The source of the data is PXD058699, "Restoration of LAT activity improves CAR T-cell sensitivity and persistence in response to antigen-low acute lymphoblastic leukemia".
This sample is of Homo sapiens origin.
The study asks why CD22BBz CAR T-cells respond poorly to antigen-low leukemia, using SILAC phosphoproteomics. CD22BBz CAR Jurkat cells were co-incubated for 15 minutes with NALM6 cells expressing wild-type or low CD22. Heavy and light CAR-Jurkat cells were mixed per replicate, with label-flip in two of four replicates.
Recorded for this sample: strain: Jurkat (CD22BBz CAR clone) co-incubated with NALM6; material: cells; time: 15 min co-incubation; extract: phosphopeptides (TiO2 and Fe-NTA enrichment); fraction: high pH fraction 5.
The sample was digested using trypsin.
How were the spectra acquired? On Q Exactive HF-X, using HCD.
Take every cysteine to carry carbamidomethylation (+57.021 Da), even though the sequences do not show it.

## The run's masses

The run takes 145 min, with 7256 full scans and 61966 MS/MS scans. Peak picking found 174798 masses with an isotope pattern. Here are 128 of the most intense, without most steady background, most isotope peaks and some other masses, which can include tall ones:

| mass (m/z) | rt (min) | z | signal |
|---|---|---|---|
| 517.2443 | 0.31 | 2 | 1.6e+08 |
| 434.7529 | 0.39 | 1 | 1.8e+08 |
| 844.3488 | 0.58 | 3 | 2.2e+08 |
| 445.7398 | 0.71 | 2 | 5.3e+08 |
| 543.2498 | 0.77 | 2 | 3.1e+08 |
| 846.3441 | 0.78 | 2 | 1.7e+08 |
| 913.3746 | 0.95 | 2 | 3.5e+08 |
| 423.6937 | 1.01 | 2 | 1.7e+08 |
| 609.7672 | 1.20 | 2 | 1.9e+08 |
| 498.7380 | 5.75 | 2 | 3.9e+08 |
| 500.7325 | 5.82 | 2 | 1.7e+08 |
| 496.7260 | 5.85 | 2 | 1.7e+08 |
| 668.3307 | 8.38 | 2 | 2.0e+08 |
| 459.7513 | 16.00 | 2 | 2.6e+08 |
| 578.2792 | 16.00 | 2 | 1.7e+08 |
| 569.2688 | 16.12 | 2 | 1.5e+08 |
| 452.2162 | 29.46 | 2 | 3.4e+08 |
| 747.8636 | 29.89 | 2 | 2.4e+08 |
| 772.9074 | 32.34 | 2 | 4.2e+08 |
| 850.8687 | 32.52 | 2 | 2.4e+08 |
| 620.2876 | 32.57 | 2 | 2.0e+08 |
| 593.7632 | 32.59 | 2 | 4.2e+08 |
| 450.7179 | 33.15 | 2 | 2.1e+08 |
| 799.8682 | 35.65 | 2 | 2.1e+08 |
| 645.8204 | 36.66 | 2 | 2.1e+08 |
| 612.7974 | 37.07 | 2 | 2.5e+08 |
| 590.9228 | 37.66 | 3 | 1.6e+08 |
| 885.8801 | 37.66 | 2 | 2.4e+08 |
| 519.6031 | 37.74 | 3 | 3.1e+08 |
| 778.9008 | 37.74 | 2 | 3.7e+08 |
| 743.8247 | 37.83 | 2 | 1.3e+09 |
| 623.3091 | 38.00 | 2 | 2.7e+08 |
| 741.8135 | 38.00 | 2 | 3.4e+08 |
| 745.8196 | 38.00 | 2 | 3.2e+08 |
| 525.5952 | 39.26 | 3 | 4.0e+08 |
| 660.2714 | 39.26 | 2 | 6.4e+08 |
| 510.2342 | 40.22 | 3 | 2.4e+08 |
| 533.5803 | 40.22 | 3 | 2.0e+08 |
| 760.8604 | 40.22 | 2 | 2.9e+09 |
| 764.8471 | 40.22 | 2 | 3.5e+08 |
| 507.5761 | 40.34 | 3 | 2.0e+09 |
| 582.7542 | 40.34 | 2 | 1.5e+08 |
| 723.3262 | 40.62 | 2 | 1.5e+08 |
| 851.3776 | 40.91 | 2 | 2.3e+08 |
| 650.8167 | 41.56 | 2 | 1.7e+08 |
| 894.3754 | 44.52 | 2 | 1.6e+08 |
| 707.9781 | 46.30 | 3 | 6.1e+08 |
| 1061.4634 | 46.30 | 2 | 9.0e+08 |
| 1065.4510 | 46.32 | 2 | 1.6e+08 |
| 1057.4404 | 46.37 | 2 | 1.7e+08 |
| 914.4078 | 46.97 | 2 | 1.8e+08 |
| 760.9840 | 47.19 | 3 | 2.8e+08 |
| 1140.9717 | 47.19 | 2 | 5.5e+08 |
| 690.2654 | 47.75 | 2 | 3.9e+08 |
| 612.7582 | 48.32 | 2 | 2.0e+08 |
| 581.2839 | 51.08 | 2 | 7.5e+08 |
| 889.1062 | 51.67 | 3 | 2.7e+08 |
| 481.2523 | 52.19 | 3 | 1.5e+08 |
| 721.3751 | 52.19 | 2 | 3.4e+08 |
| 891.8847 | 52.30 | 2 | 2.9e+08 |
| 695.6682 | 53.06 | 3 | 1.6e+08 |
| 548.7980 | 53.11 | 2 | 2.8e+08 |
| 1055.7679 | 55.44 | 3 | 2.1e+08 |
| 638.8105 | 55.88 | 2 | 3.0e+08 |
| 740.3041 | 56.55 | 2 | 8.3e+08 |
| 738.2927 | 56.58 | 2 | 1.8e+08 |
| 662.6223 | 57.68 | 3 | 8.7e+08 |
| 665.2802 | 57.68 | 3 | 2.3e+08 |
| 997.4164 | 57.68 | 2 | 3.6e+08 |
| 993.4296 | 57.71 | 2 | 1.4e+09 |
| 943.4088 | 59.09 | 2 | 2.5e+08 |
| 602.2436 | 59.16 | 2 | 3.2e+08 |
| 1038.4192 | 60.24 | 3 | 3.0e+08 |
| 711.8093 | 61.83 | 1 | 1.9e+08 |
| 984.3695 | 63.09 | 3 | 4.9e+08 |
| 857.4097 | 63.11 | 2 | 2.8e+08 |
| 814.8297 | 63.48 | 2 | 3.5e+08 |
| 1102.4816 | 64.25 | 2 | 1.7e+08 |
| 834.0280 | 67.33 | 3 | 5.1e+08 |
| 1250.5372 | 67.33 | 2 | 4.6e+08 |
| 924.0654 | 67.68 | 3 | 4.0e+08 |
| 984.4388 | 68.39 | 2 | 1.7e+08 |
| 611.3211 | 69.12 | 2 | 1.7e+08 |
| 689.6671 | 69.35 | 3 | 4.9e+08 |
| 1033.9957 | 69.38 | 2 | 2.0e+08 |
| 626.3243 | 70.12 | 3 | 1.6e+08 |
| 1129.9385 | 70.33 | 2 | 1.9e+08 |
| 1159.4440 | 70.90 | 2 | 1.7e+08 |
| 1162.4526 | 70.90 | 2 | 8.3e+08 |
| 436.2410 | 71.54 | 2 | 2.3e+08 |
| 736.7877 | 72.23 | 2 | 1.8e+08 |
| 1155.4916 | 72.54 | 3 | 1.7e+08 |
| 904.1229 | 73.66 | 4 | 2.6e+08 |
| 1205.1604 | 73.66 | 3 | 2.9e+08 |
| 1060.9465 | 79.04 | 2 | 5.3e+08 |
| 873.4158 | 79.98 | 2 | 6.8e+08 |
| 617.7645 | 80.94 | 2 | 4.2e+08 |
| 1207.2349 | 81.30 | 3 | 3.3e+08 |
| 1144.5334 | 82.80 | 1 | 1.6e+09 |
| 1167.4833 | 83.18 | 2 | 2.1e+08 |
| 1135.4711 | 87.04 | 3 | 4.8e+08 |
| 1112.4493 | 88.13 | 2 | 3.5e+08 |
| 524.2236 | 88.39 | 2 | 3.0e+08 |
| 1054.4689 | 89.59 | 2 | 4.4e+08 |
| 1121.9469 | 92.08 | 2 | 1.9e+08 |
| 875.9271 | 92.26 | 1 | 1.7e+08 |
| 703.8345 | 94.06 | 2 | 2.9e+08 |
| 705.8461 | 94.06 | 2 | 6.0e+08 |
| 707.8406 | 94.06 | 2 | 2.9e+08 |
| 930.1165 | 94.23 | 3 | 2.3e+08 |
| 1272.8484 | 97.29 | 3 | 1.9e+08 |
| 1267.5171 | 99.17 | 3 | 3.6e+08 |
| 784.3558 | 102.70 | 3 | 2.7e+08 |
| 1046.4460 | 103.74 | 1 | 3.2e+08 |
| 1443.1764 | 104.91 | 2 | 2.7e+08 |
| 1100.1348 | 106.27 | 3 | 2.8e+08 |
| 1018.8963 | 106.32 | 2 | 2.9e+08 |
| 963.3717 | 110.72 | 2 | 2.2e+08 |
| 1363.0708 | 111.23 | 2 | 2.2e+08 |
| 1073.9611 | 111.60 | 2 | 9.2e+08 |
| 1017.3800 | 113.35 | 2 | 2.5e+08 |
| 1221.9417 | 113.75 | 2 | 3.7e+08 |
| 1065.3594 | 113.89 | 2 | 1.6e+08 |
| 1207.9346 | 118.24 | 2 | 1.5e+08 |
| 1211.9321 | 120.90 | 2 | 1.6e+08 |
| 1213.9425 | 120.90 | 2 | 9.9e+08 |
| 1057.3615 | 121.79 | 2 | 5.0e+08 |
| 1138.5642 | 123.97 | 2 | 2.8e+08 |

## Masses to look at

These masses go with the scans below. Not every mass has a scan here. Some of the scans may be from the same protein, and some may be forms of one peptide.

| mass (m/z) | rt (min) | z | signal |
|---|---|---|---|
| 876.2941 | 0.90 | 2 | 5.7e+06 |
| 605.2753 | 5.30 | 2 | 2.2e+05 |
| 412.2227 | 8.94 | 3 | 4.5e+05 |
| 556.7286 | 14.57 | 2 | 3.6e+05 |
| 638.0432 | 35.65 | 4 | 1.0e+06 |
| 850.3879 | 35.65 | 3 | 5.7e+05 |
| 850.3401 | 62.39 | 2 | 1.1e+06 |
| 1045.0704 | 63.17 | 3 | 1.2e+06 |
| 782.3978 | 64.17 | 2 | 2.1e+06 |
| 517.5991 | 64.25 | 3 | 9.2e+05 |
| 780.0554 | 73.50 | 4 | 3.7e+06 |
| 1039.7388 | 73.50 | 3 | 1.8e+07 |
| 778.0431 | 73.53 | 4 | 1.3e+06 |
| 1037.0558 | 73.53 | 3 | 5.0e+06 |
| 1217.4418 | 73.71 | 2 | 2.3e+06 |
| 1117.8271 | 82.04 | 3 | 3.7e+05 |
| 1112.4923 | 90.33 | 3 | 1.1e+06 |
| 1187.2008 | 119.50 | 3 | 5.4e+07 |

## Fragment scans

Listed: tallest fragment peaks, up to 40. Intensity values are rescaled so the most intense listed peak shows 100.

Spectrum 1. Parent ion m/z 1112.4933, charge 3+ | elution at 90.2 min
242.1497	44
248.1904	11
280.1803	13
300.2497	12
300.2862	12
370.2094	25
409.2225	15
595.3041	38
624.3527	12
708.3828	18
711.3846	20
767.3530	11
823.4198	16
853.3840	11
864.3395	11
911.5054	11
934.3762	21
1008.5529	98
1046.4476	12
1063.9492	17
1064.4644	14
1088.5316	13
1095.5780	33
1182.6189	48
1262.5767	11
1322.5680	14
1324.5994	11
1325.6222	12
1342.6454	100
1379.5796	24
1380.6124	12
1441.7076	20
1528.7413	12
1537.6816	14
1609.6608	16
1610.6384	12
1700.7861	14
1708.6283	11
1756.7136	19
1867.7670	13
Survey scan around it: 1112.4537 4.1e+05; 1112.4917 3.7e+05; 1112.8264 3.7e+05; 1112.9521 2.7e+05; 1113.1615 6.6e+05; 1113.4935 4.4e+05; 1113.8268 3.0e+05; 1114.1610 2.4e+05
Sequence: DMSS[+79.9663]LHISPNSDTGLGDSVCSSPSISSTTSPK[+4.0251], doubtful, 30%; or DMSSLHIS[+79.9663]PNSDTGLGDSVCSSPSISSTTSPK[+4.0251], doubtful, 30%; or DMS[+79.9663]SLHISPNSDTGLGDSVCSSPSISSTTSPK[+4.0251], doubtful, 25%
Peak assignments (best match):
| m/z | ion |
|---|---|
| 1342.6454 | y13+ |
| 1008.5529 | y10+ |
| 1182.6189 | y12+ |
| 1095.5780 | y11+ |
| 1441.7076 | y14+ |
| 711.3846 | y7+ |
| 1700.7861 | y17+ |
| 1537.6816 | b15-H3PO4+ |
| 1064.4644 | b10-H3PO4+ |
| 1528.7413 | y15+ |
| 624.3527 | y6+ |
| 1325.6222 | y13-NH3+ |
| 248.1904 | y2+ |
| 864.3395 | b7+ |
| 911.5054 | y9+ |
| 853.3840 | b8-H3PO4+ |

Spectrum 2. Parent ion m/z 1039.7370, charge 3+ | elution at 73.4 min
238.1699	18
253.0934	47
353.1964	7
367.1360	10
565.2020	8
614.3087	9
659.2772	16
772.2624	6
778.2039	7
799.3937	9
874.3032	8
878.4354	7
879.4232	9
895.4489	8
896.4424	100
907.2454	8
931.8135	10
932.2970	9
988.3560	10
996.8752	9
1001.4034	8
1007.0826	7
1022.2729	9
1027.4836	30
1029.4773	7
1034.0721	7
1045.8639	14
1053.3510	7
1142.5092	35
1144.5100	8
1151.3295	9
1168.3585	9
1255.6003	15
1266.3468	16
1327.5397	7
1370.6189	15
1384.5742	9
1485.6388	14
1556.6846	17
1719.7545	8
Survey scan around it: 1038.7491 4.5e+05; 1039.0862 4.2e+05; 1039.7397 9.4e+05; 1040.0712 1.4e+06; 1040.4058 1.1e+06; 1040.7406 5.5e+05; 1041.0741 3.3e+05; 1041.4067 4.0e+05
Sequence: DHNS[+79.9663]EDEDEDK[+4.0251]YADDIDMPGQNFDSK[+4.0251], confident, 99%
Peak assignments:
| m/z | ion |
|---|---|
| 896.4424 | y8+ |
| 253.0934 | b2+ |
| 1142.5092 | y10+ |
| 1027.4836 | y9+ |
| 238.1699 | y2+ |
| 1556.6846 | y14+ |
| 1266.3468 | b10+ |
| 659.2772 | int(PGQNFD) |
| 1370.6189 | y12+ |
| 1255.6003 | y11+ |
| 1485.6388 | y13+ |
| 1045.8639 | b17++ |
| 367.1360 | b3+ |
| 931.8135 | b15++ |
| 988.3560 | b16++ |
| 614.3087 | y5+ |
| 799.3937 | y7+ |
| 1022.2729 | b8+ |
| 996.8752 | b17-H3PO4++ |
| 879.4232 | y8-NH3+ |
| 1168.3585 | b10-H3PO4+ |
| 907.2454 | b7+ |
| 874.3032 | b14++ |
| 1001.4034 | y25+++ |
| 1719.7545 | y15+ |
| 565.2020 | b5-H3PO4+ |
| 1034.0721 | parent-NH3+++ |
| 1007.0826 | parent-H3PO4+++ |
| 778.2039 | b6+ |
| 353.1964 | y3+ |
| 878.4354 | y8-H2O+ |
| 772.2624 | b12-H2O++ |

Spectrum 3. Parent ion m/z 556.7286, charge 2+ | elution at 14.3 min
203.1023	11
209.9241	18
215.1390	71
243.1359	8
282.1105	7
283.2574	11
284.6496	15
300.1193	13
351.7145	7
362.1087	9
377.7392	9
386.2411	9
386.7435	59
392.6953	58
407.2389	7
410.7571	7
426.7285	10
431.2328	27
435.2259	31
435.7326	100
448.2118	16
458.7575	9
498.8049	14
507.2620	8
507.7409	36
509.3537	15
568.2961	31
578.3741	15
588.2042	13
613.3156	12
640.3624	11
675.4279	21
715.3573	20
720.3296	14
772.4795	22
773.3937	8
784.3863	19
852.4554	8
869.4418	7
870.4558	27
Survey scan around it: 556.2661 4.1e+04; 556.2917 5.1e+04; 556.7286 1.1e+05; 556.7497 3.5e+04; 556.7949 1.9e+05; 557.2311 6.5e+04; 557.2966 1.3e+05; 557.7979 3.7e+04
Sequence: TES[+79.9663]FHSYR[+6.0201], tentative, 45%
Peak assignments:
| m/z | ion |
|---|---|
| 392.6953 | y6-H3PO4++ |
| 507.7409 | parent-H3PO4++ |
| 568.2961 | y4+ |
| 431.2328 | y3+ |
| 715.3573 | y5+ |
| 784.3863 | y6-H3PO4+ |
| 284.6496 | y4++ |
| 300.1193 | b3-H3PO4+ |
| 203.1023 | a2+ |

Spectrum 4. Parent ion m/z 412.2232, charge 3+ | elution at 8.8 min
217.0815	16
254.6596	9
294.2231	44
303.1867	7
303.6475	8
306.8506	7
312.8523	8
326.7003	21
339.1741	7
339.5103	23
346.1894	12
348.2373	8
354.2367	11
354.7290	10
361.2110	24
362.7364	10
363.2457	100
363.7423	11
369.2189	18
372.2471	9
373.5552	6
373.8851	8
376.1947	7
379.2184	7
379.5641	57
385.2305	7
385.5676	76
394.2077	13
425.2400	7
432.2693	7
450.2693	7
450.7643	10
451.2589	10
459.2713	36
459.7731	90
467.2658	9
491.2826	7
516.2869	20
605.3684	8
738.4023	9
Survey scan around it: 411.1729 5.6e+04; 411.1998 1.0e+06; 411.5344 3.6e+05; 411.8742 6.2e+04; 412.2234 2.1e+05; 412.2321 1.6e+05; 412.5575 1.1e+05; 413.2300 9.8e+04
Sequence: R[+6.0201]R[+6.0201]S[+79.9663]NLFTSR[+6.0201], doubtful, 35%; or R[+6.0201]R[+6.0201]S[+79.9663]NIFTSR[+6.0201], doubtful, 20%
Peak assignments (best match):
| m/z | ion |
|---|---|
| 379.5641 | parent-H3PO4+++ |
| 516.2869 | y4+ |
| 369.2189 | y3+ |
| 254.6596 | b4-H3PO4++ |
| 303.6475 | b4++ |

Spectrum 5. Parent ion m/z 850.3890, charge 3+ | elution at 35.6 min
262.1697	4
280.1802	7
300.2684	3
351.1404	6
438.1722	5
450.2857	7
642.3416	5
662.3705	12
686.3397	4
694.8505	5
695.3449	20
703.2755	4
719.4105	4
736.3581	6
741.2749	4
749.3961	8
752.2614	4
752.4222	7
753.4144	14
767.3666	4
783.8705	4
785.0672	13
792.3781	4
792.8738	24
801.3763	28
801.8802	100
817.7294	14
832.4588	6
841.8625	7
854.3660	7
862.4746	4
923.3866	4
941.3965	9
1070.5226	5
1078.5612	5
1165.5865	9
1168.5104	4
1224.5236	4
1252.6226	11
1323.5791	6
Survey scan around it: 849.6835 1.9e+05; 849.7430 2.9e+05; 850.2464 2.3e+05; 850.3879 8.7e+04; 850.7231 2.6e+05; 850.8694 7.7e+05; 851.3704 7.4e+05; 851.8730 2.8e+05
Sequence: R[+6.0201]HS[+79.9663]ASNLHALAHPAPS[+79.9663]PGSCSPK[+4.0251], doubtful, 30%; or R[+6.0201]HSAS[+79.9663]NLHALAHPAPS[+79.9663]PGSCSPK[+4.0251], doubtful, 30%
Peak assignments (best match):
| m/z | ion |
|---|---|
| 817.7294 | parent-H3PO4+++ |
| 736.3581 | y7+ |
| 1070.5226 | y11-H3PO4+ |
| 642.3416 | b12-H3PO4++ |
| 1168.5104 | y11+ |

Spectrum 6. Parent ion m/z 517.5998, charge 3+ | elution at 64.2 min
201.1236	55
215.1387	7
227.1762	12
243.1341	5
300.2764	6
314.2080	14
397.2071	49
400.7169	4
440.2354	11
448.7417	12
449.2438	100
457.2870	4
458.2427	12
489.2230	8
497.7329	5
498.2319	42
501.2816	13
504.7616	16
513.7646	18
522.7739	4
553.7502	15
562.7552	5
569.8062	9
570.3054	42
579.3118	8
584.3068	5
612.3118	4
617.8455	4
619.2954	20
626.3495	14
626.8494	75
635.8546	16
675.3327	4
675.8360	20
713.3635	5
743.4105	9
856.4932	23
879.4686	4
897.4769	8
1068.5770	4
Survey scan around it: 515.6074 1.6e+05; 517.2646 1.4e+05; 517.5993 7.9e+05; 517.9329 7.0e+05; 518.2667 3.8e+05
Sequence: not identified

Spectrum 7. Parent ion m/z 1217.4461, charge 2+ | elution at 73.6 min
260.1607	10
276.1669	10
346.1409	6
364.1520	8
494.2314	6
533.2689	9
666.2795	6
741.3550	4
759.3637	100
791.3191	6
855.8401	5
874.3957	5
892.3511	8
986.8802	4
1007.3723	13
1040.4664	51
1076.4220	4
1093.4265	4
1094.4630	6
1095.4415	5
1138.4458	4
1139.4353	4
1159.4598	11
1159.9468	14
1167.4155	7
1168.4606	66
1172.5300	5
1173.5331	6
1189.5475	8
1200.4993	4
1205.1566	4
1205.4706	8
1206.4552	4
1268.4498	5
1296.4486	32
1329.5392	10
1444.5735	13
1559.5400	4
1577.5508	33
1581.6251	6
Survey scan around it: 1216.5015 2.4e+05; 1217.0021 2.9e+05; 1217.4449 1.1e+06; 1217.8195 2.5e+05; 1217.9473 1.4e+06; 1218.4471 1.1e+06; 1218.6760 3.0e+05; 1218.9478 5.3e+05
Sequence: [+42.0106]-ASYFDEHDCEPS[+79.9663]DPEQETR, confident, 99%
Peak assignments:
| m/z | ion |
|---|---|
| 759.3637 | y6+ |
| 1168.4606 | parent-H3PO4++ |
| 1040.4664 | y9-H3PO4+ |
| 1577.5508 | b13-H3PO4+ |
| 1296.4486 | b10+ |
| 1007.3723 | b8+ |
| 1444.5735 | y12-H3PO4+ |
| 1329.5392 | y11-H3PO4+ |
| 276.1669 | y2+ |
| 533.2689 | y4+ |
| 364.1520 | b3+ |
| 892.3511 | b7+ |
| 1167.4155 | b9+ |
| 1581.6251 | y13-H3PO4+ |
| 346.1409 | b3-H2O+ |
| 791.3191 | y13-H3PO4++ |
| 1268.4498 | a10+ |
| 874.3957 | y7+ |
| 855.8401 | y14-H3PO4++ |
| 1138.4458 | y9+ |
| 986.8802 | y16-H3PO4++ |
| 741.3550 | y6-H2O+ |

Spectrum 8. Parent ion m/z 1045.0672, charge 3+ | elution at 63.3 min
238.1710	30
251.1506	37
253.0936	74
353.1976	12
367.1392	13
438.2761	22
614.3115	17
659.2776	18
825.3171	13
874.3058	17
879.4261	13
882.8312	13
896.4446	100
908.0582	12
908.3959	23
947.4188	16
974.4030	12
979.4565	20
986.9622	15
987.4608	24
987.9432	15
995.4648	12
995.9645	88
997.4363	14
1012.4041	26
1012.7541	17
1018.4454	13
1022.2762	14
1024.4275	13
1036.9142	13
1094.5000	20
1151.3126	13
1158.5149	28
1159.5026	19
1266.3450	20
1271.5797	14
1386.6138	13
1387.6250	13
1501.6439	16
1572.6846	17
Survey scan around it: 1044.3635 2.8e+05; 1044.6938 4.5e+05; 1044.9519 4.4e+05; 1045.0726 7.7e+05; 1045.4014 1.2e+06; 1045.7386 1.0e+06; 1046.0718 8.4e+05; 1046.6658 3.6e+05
Compared with scan 2, the neutral mass is about 15.99 Da heavier. Shared peaks include that scan's b3+, b8+, b10+, b14++, y2+, y3+, y5+ and y8+. Moved by the same mass: scan 2's y10+ to 1158.5149, y11+ to 1271.5797, y12+ to 1386.6138, y13+ to 1501.6439, y14+ to 1572.6846.
Sequence: DHNS[+79.9663]EDEDEDK[+4.0251]YADDIDM[+15.9949]PGQNFDSK[+4.0251], confident, 99%
Peak assignments:
| m/z | ion |
|---|---|
| 896.4446 | y8+ |
| 253.0936 | b2+ |
| 238.1710 | y2+ |
| 1158.5149 | y10+ |
| 1012.4041 | parent-H3PO4+++ |
| 1266.3450 | b10+ |
| 659.2776 | int(PGQNFD) |
| 874.3058 | b14++ |
| 614.3115 | y5+ |
| 1572.6846 | y14+ |
| 1501.6439 | y13+ |
| 1271.5797 | y11+ |
| 1022.2762 | b8+ |
| 1387.6250 | y12+ isotope |
| 825.3171 | b14-H3PO4++ |
| 879.4261 | y8-NH3+ |
| 1151.3126 | b9+ |
| 1386.6138 | y12+ |
| 882.8312 | b15-H3PO4++ |
| 367.1392 | b3+ |
| 353.1976 | y3+ |

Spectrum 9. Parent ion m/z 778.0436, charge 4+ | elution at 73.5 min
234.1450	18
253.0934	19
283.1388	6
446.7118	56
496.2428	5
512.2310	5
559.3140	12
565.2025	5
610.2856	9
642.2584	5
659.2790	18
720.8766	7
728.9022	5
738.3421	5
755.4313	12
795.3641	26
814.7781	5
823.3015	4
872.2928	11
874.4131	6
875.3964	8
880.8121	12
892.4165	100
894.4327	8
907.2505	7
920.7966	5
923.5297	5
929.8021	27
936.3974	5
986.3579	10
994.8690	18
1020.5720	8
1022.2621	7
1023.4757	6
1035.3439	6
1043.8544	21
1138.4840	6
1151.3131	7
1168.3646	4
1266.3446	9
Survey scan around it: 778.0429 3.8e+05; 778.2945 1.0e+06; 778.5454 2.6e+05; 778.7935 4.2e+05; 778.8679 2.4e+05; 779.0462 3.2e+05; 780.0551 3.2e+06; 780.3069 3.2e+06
Against scan 2, the neutral mass is about 8.04 Da lighter. Recurring here: scan 2's b2+, b7+, b8+ and b10+.
Sequence: DHNS[+79.9663]EDEDEDKYADDIDMPGQNFDSK, confident, 99%
Peak assignments:
| m/z | ion |
|---|---|
| 892.4165 | y8+ |
| 446.7118 | y8++ |
| 929.8021 | b15++ |
| 795.3641 | y7+ |
| 1043.8544 | b17++ |
| 253.0934 | b2+ |
| 659.2790 | int(PGQNFD) |
| 994.8690 | b17-H3PO4++ |
| 234.1450 | y2+ |
| 880.8121 | b15-H3PO4++ |
| 872.2928 | b14++ |
| 986.3579 | b16++ |
| 1266.3446 | b10+ |
| 610.2856 | y5+ |
| 875.3964 | y8-NH3+ |
| 1151.3131 | b9+ |
| 907.2505 | b7+ |
| 1022.2621 | b8+ |
| 1138.4840 | y10+ |
| 874.4131 | y8-H2O+ |
| 283.1388 | int(PGQ) |
| 1035.3439 | b17-NH3++ |
| 814.7781 | b13++ |
| 496.2428 | y4+ |
| 565.2025 | b5-H3PO4+ |
| 920.7966 | b15-H2O++ |
| 738.3421 | y6+ |
| 512.2310 | y9++ |
| 823.3015 | b14-H3PO4++ |
| 1168.3646 | b10-H3PO4+ |

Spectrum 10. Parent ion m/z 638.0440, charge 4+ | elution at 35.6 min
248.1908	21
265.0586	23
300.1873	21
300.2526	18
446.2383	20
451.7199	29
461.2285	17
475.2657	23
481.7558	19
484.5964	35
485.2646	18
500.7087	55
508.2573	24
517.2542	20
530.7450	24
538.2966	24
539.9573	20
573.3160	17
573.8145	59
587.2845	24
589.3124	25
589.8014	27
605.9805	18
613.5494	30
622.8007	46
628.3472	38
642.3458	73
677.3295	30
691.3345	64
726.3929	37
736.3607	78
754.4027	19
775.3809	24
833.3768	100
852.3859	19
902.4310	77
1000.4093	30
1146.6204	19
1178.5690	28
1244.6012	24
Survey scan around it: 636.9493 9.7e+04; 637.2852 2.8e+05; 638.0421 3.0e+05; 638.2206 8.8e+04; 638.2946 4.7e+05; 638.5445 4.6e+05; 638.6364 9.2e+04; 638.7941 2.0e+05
Sequence: R[+6.0201]HSAS[+79.9663]NLHALAHPAPS[+79.9663]PGSCSPK[+4.0251], tentative, 45%; or R[+6.0201]HS[+79.9663]ASNLHALAHPAPS[+79.9663]PGSCSPK[+4.0251], tentative, 40%
Peak assignments (best match):
| m/z | ion |
|---|---|
| 736.3607 | y7+ |
| 902.4310 | y9-H3PO4+ |
| 642.3458 | b12-H3PO4++ |
| 691.3345 | b12++ |
| 573.8145 | b11-H3PO4++ |
| 500.7087 | y9++ |
| 622.8007 | b11++ |
| 726.3929 | b14-H3PO4++ |
| 613.5494 | parent-H3PO4++++ |
| 1000.4093 | y9+ |
| 451.7199 | y9-H3PO4++ |
| 530.7450 | b9++ |
| 775.3809 | b14++ |
| 538.2966 | b10-H3PO4++ |
| 1244.6012 | b11+ |
| 587.2845 | b10++ |
| 265.0586 | int(PS[+79.9663]) |
| 248.1908 | y2+ |
| 300.1873 | b2+ |
| 517.2542 | b14+++ |
| 446.2383 | b8-H3PO4++ |
| 754.4027 | b7-H3PO4+ |
| 852.3859 | b7+ |
| 481.7558 | b9-H3PO4++ |
| 1146.6204 | b11-H3PO4+ |
| 461.2285 | b12+++ |

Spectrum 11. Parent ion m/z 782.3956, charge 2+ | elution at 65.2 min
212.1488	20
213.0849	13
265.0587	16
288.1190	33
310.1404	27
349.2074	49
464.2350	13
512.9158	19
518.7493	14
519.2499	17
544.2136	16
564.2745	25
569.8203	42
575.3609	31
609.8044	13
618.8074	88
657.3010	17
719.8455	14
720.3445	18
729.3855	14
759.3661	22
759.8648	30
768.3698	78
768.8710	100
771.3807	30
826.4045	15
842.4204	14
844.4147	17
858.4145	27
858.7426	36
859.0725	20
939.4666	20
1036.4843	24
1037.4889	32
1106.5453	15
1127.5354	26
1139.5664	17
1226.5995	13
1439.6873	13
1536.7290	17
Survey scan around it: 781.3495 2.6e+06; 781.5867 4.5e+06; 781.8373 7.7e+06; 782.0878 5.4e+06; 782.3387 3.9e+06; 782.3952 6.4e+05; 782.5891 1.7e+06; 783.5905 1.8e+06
Sequence: IDVPPTANT[+79.9663]PTPVR[+6.0201], tentative, 55%
Peak assignments:
| m/z | ion |
|---|---|
| 618.8074 | y11++ |
| 569.8203 | y11-H3PO4++ |
| 575.3609 | y5+ |
| 1139.5664 | y10+ |
| 609.8044 | y11-H2O++ |

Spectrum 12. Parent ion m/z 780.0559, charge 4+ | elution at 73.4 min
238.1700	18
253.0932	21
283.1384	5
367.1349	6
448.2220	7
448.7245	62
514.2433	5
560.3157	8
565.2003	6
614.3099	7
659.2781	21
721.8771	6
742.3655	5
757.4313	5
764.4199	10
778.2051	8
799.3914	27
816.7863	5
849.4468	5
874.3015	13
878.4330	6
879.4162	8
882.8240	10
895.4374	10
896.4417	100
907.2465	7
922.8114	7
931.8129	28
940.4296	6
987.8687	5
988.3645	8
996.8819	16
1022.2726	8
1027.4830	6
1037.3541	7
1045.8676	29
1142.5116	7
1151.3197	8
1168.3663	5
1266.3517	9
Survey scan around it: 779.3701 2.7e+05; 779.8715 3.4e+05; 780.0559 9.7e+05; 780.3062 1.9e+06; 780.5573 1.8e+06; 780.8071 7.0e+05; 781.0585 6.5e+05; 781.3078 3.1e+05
The same neutral mass as scan 2, at another charge and at about the same time. Shared peaks include scan 2's b16++, b17++, y2+, y5+, y7+, y8+, y9+ and y10+.
Sequence: DHNS[+79.9663]EDEDEDK[+4.0251]YADDIDMPGQNFDSK[+4.0251], confident, 99%
Peak assignments:
| m/z | ion |
|---|---|
| 896.4417 | y8+ |
| 448.7245 | y8++ |
| 1045.8676 | b17++ |
| 931.8129 | b15++ |
| 799.3914 | y7+ |
| 659.2781 | int(PGQNFD) |
| 253.0932 | b2+ |
| 238.1700 | y2+ |
| 996.8819 | b17-H3PO4++ |
| 874.3015 | b14++ |
| 882.8240 | b15-H3PO4++ |
| 1266.3517 | b10+ |
| 1022.2726 | b8+ |
| 879.4162 | y8-NH3+ |
| 778.2051 | b6+ |
| 1151.3197 | b9+ |
| 988.3645 | b16++ |
| 614.3099 | y5+ |
| 1142.5116 | y10+ |
| 1037.3541 | b17-NH3++ |
| 907.2465 | b7+ |
| 922.8114 | b15-H2O++ |
| 565.2003 | b5-H3PO4+ |
| 1027.4830 | y9+ |
| 367.1349 | b3+ |
| 878.4330 | y8-H2O+ |
| 816.7863 | b13++ |
| 283.1384 | int(PGQ) |
| 514.2433 | y9++ |
| 1168.3663 | b10-H3PO4+ |
| 742.3655 | y6+ |

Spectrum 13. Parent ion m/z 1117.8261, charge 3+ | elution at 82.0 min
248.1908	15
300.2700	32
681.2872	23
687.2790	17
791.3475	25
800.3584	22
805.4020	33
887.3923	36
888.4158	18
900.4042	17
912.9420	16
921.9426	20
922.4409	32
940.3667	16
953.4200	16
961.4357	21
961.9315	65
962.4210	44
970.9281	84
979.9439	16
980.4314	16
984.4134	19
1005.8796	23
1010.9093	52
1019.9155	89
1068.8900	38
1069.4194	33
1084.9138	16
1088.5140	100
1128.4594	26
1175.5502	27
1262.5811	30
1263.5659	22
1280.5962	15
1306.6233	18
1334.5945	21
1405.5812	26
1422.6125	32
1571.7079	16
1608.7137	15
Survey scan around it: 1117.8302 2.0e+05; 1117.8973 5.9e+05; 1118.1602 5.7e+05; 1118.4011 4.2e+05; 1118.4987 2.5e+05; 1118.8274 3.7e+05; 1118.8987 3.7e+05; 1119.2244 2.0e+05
Sequence: DM[+15.9949]SSLHISPNSDTGLGDSVCSSPSISSTTS[+79.9663]PK[+4.0251], tentative, 60%; or DM[+15.9949]SSLHISPNSDTGLGDSVCSSPSIS[+79.9663]STTSPK[+4.0251], doubtful, 10%; or DM[+15.9949]SSLHISPNSDTGLGDSVCSSPSISST[+79.9663]TSPK[+4.0251], doubtful, 10%; or DM[+15.9949]SSLHISPNSDTGLGDSVCSSPSISS[+79.9663]TTSPK[+4.0251], doubtful, 10%
Peak assignments (best match):
| m/z | ion |
|---|---|
| 1088.5140 | y10+ |
| 887.3923 | b8+ |
| 1422.6125 | y13+ |
| 1262.5811 | y12+ |
| 1175.5502 | y11+ |
| 1405.5812 | y13-NH3+ |
| 791.3475 | y7+ |
| 800.3584 | b7+ |
| 687.2790 | b6+ |
| 1571.7079 | b15+ |
| 248.1908 | y2+ |
| 1608.7137 | y15+ |

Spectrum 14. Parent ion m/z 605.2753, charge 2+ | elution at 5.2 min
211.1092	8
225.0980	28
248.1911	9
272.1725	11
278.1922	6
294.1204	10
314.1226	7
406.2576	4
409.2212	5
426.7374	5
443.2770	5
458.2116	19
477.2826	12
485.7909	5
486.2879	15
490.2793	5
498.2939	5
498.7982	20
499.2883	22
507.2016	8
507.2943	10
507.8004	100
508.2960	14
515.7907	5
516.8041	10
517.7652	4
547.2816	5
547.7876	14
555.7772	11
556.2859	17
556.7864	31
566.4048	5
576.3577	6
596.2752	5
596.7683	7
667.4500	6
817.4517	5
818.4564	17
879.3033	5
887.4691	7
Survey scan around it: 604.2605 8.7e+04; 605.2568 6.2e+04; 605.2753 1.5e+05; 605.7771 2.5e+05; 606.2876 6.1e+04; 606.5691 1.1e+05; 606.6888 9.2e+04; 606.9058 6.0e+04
Sequence: SHS[+79.9663]PSIDGTPK[+4.0251], leaning, 65%
Peak assignments:
| m/z | ion |
|---|---|
| 225.0980 | b2+ |
| 556.2859 | parent-H3PO4++ |
| 818.4564 | y8+ |
| 294.1204 | b3-H3PO4+ |
| 248.1911 | y2+ |
| 887.4691 | y9-H3PO4+ |
| 596.7683 | parent-NH3++ |
| 596.2752 | parent-H2O++ |
| 406.2576 | y4+ |

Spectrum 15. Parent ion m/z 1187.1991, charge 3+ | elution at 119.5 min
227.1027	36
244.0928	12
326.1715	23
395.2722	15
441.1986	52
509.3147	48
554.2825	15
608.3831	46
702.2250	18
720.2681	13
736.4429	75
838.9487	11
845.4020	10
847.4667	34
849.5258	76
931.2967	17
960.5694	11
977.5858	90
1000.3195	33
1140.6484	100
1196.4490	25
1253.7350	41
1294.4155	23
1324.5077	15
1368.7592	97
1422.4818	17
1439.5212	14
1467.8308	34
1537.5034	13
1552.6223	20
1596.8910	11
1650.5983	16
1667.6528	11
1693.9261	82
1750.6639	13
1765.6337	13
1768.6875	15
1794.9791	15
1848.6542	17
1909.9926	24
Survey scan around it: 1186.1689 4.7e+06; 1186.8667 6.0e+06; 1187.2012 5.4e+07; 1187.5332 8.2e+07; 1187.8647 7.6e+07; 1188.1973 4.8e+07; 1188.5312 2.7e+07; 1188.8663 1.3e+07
Sequence: K[+4.0251]GS[+79.9663]DDDGGDS[+79.9663]PVQDIDTPEVDLYQLQVNTLR[+6.0201], confident, 99%
Peak assignments:
| m/z | ion |
|---|---|
| 1140.6484 | y9+ |
| 1368.7592 | y11+ |
| 977.5858 | y8+ |
| 1693.9261 | y14+ |
| 849.5258 | y7+ |
| 736.4429 | y6+ |
| 441.1986 | int(PEVD) |
| 509.3147 | y4+ |
| 608.3831 | y5+ |
| 1253.7350 | y10+ |
| 227.1027 | int(PE) |
| 1467.8308 | y12+ |
| 847.4667 | y14++ |
| 1000.3195 | b10-H3PO4+ |
| 1196.4490 | b12-H3PO4+ |
| 1909.9926 | y16+ |
| 326.1715 | int(PEV) |
| 1294.4155 | b12+ |
| 1552.6223 | b15-H3PO4+ |
| 702.2250 | b6+ |
| 931.2967 | b9+ |
| 1422.4818 | b13+ |
| 1848.6542 | b17-H2O+ |
| 1650.5983 | b15+ |
| 395.2722 | y3+ |
| 1768.6875 | b17-H3PO4+ |
| 554.2825 | int(PEVDL) |
| 1794.9791 | y15+ |
| 1324.5077 | b13-H3PO4+ |
| 1439.5212 | b14-H3PO4+ |
| 720.2681 | b14-H3PO4++ |
| 1537.5034 | b14+ |
| 1765.6337 | b16+ |
| 244.0928 | int(QD) |
| 1667.6528 | b16-H3PO4+ |
| 838.9487 | y14-NH3++ |

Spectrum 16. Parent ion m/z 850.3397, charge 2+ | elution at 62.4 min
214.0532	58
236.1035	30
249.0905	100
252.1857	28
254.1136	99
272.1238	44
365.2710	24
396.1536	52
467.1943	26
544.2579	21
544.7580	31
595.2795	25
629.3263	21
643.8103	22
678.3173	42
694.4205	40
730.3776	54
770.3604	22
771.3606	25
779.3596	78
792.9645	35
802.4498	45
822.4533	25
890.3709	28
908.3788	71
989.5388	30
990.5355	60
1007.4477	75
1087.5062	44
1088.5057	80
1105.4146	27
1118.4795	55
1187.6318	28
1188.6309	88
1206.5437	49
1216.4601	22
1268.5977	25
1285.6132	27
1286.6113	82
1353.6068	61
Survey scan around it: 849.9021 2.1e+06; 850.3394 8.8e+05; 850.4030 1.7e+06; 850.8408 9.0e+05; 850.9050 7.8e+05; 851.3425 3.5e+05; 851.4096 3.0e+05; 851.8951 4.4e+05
Sequence: TM[+15.9949]FAQVES[+79.9663]DDEEAK[+4.0251], fairly confident, 90%
Peak assignments:
| m/z | ion |
|---|---|
| 249.0905 | b2+ |
| 1007.4477 | y9-H3PO4+ |
| 908.3788 | y8-H3PO4+ |
| 1353.6068 | y12-H3PO4+ |
| 396.1536 | b3+ |
| 1206.5437 | y11-H3PO4+ |
| 1105.4146 | y9+ |
| 467.1943 | b4+ |
| 595.2795 | y5+ |
| 1216.4601 | y10-NH3+ |

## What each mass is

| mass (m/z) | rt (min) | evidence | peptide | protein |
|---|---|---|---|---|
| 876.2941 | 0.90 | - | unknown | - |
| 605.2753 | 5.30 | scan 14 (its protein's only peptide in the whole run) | SHS[+79.9663]PSIDGTPK[+4.0251] (uncertain) | PAPOLG, if the peptide is right (rests on one peptide) |
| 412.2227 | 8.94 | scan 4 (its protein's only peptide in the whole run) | R[+6.0201]R[+6.0201]S[+79.9663]NLFTSR[+6.0201] (only a guess) | AGAP1 (or a close relative), if the peptide is right (rests on one peptide) |
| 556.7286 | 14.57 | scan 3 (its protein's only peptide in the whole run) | TES[+79.9663]FHSYR[+6.0201] (only a guess) | KCTD3, if the peptide is right (rests on one peptide) |
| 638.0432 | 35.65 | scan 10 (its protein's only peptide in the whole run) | R[+6.0201]HSAS[+79.9663]NLHALAHPAPS[+79.9663]PGSCSPK[+4.0251] (site uncertain) | ZFP36L2 (rests on one peptide) |
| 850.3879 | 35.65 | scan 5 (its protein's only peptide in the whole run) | R[+6.0201]HS[+79.9663]ASNLHALAHPAPS[+79.9663]PGSCSPK[+4.0251] (only a guess) | ZFP36L2, if the peptide is right (rests on one peptide) |
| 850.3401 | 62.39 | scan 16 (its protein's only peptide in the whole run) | TM[+15.9949]FAQVES[+79.9663]DDEEAK[+4.0251] | WDR70 (rests on one peptide) |
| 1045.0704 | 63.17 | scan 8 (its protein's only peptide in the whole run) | DHNS[+79.9663]EDEDEDK[+4.0251]YADDIDM[+15.9949]PGQNFDSK[+4.0251] | SLU7 (rests on one peptide) |
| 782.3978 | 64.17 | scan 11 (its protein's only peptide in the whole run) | IDVPPTANT[+79.9663]PTPVR[+6.0201] (uncertain) | AGAP1 (or a close relative), if the peptide is right (rests on one peptide) |
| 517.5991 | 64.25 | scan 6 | unknown | - |
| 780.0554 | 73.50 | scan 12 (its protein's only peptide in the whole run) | DHNS[+79.9663]EDEDEDK[+4.0251]YADDIDMPGQNFDSK[+4.0251] | SLU7 (rests on one peptide) |
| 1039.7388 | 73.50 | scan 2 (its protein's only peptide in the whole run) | DHNS[+79.9663]EDEDEDK[+4.0251]YADDIDMPGQNFDSK[+4.0251] | SLU7 (rests on one peptide) |
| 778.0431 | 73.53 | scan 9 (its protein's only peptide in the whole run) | DHNS[+79.9663]EDEDEDKYADDIDMPGQNFDSK | SLU7 (rests on one peptide) |
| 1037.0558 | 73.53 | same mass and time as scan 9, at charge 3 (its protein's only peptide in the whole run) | DHNS[+79.9663]EDEDEDKYADDIDMPGQNFDSK | SLU7 (rests on one peptide) |
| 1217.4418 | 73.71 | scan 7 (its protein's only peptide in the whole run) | [+42.0106]-ASYFDEHDCEPS[+79.9663]DPEQETR | RNF181 (rests on one peptide) |
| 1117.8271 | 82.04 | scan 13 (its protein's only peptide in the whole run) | DM[+15.9949]SSLHISPNSDTGLGDSVCSSPSISSTTS[+79.9663]PK[+4.0251] (uncertain) | AGAP1, if the peptide is right (rests on one peptide) |
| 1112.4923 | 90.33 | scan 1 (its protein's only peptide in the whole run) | DMSS[+79.9663]LHISPNSDTGLGDSVCSSPSISSTTSPK[+4.0251] (site uncertain) | AGAP1 (rests on one peptide) |
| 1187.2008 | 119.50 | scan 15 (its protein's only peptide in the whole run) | K[+4.0251]GS[+79.9663]DDDGGDS[+79.9663]PVQDIDTPEVDLYQLQVNTLR[+6.0201] | SAP30 (rests on one peptide) |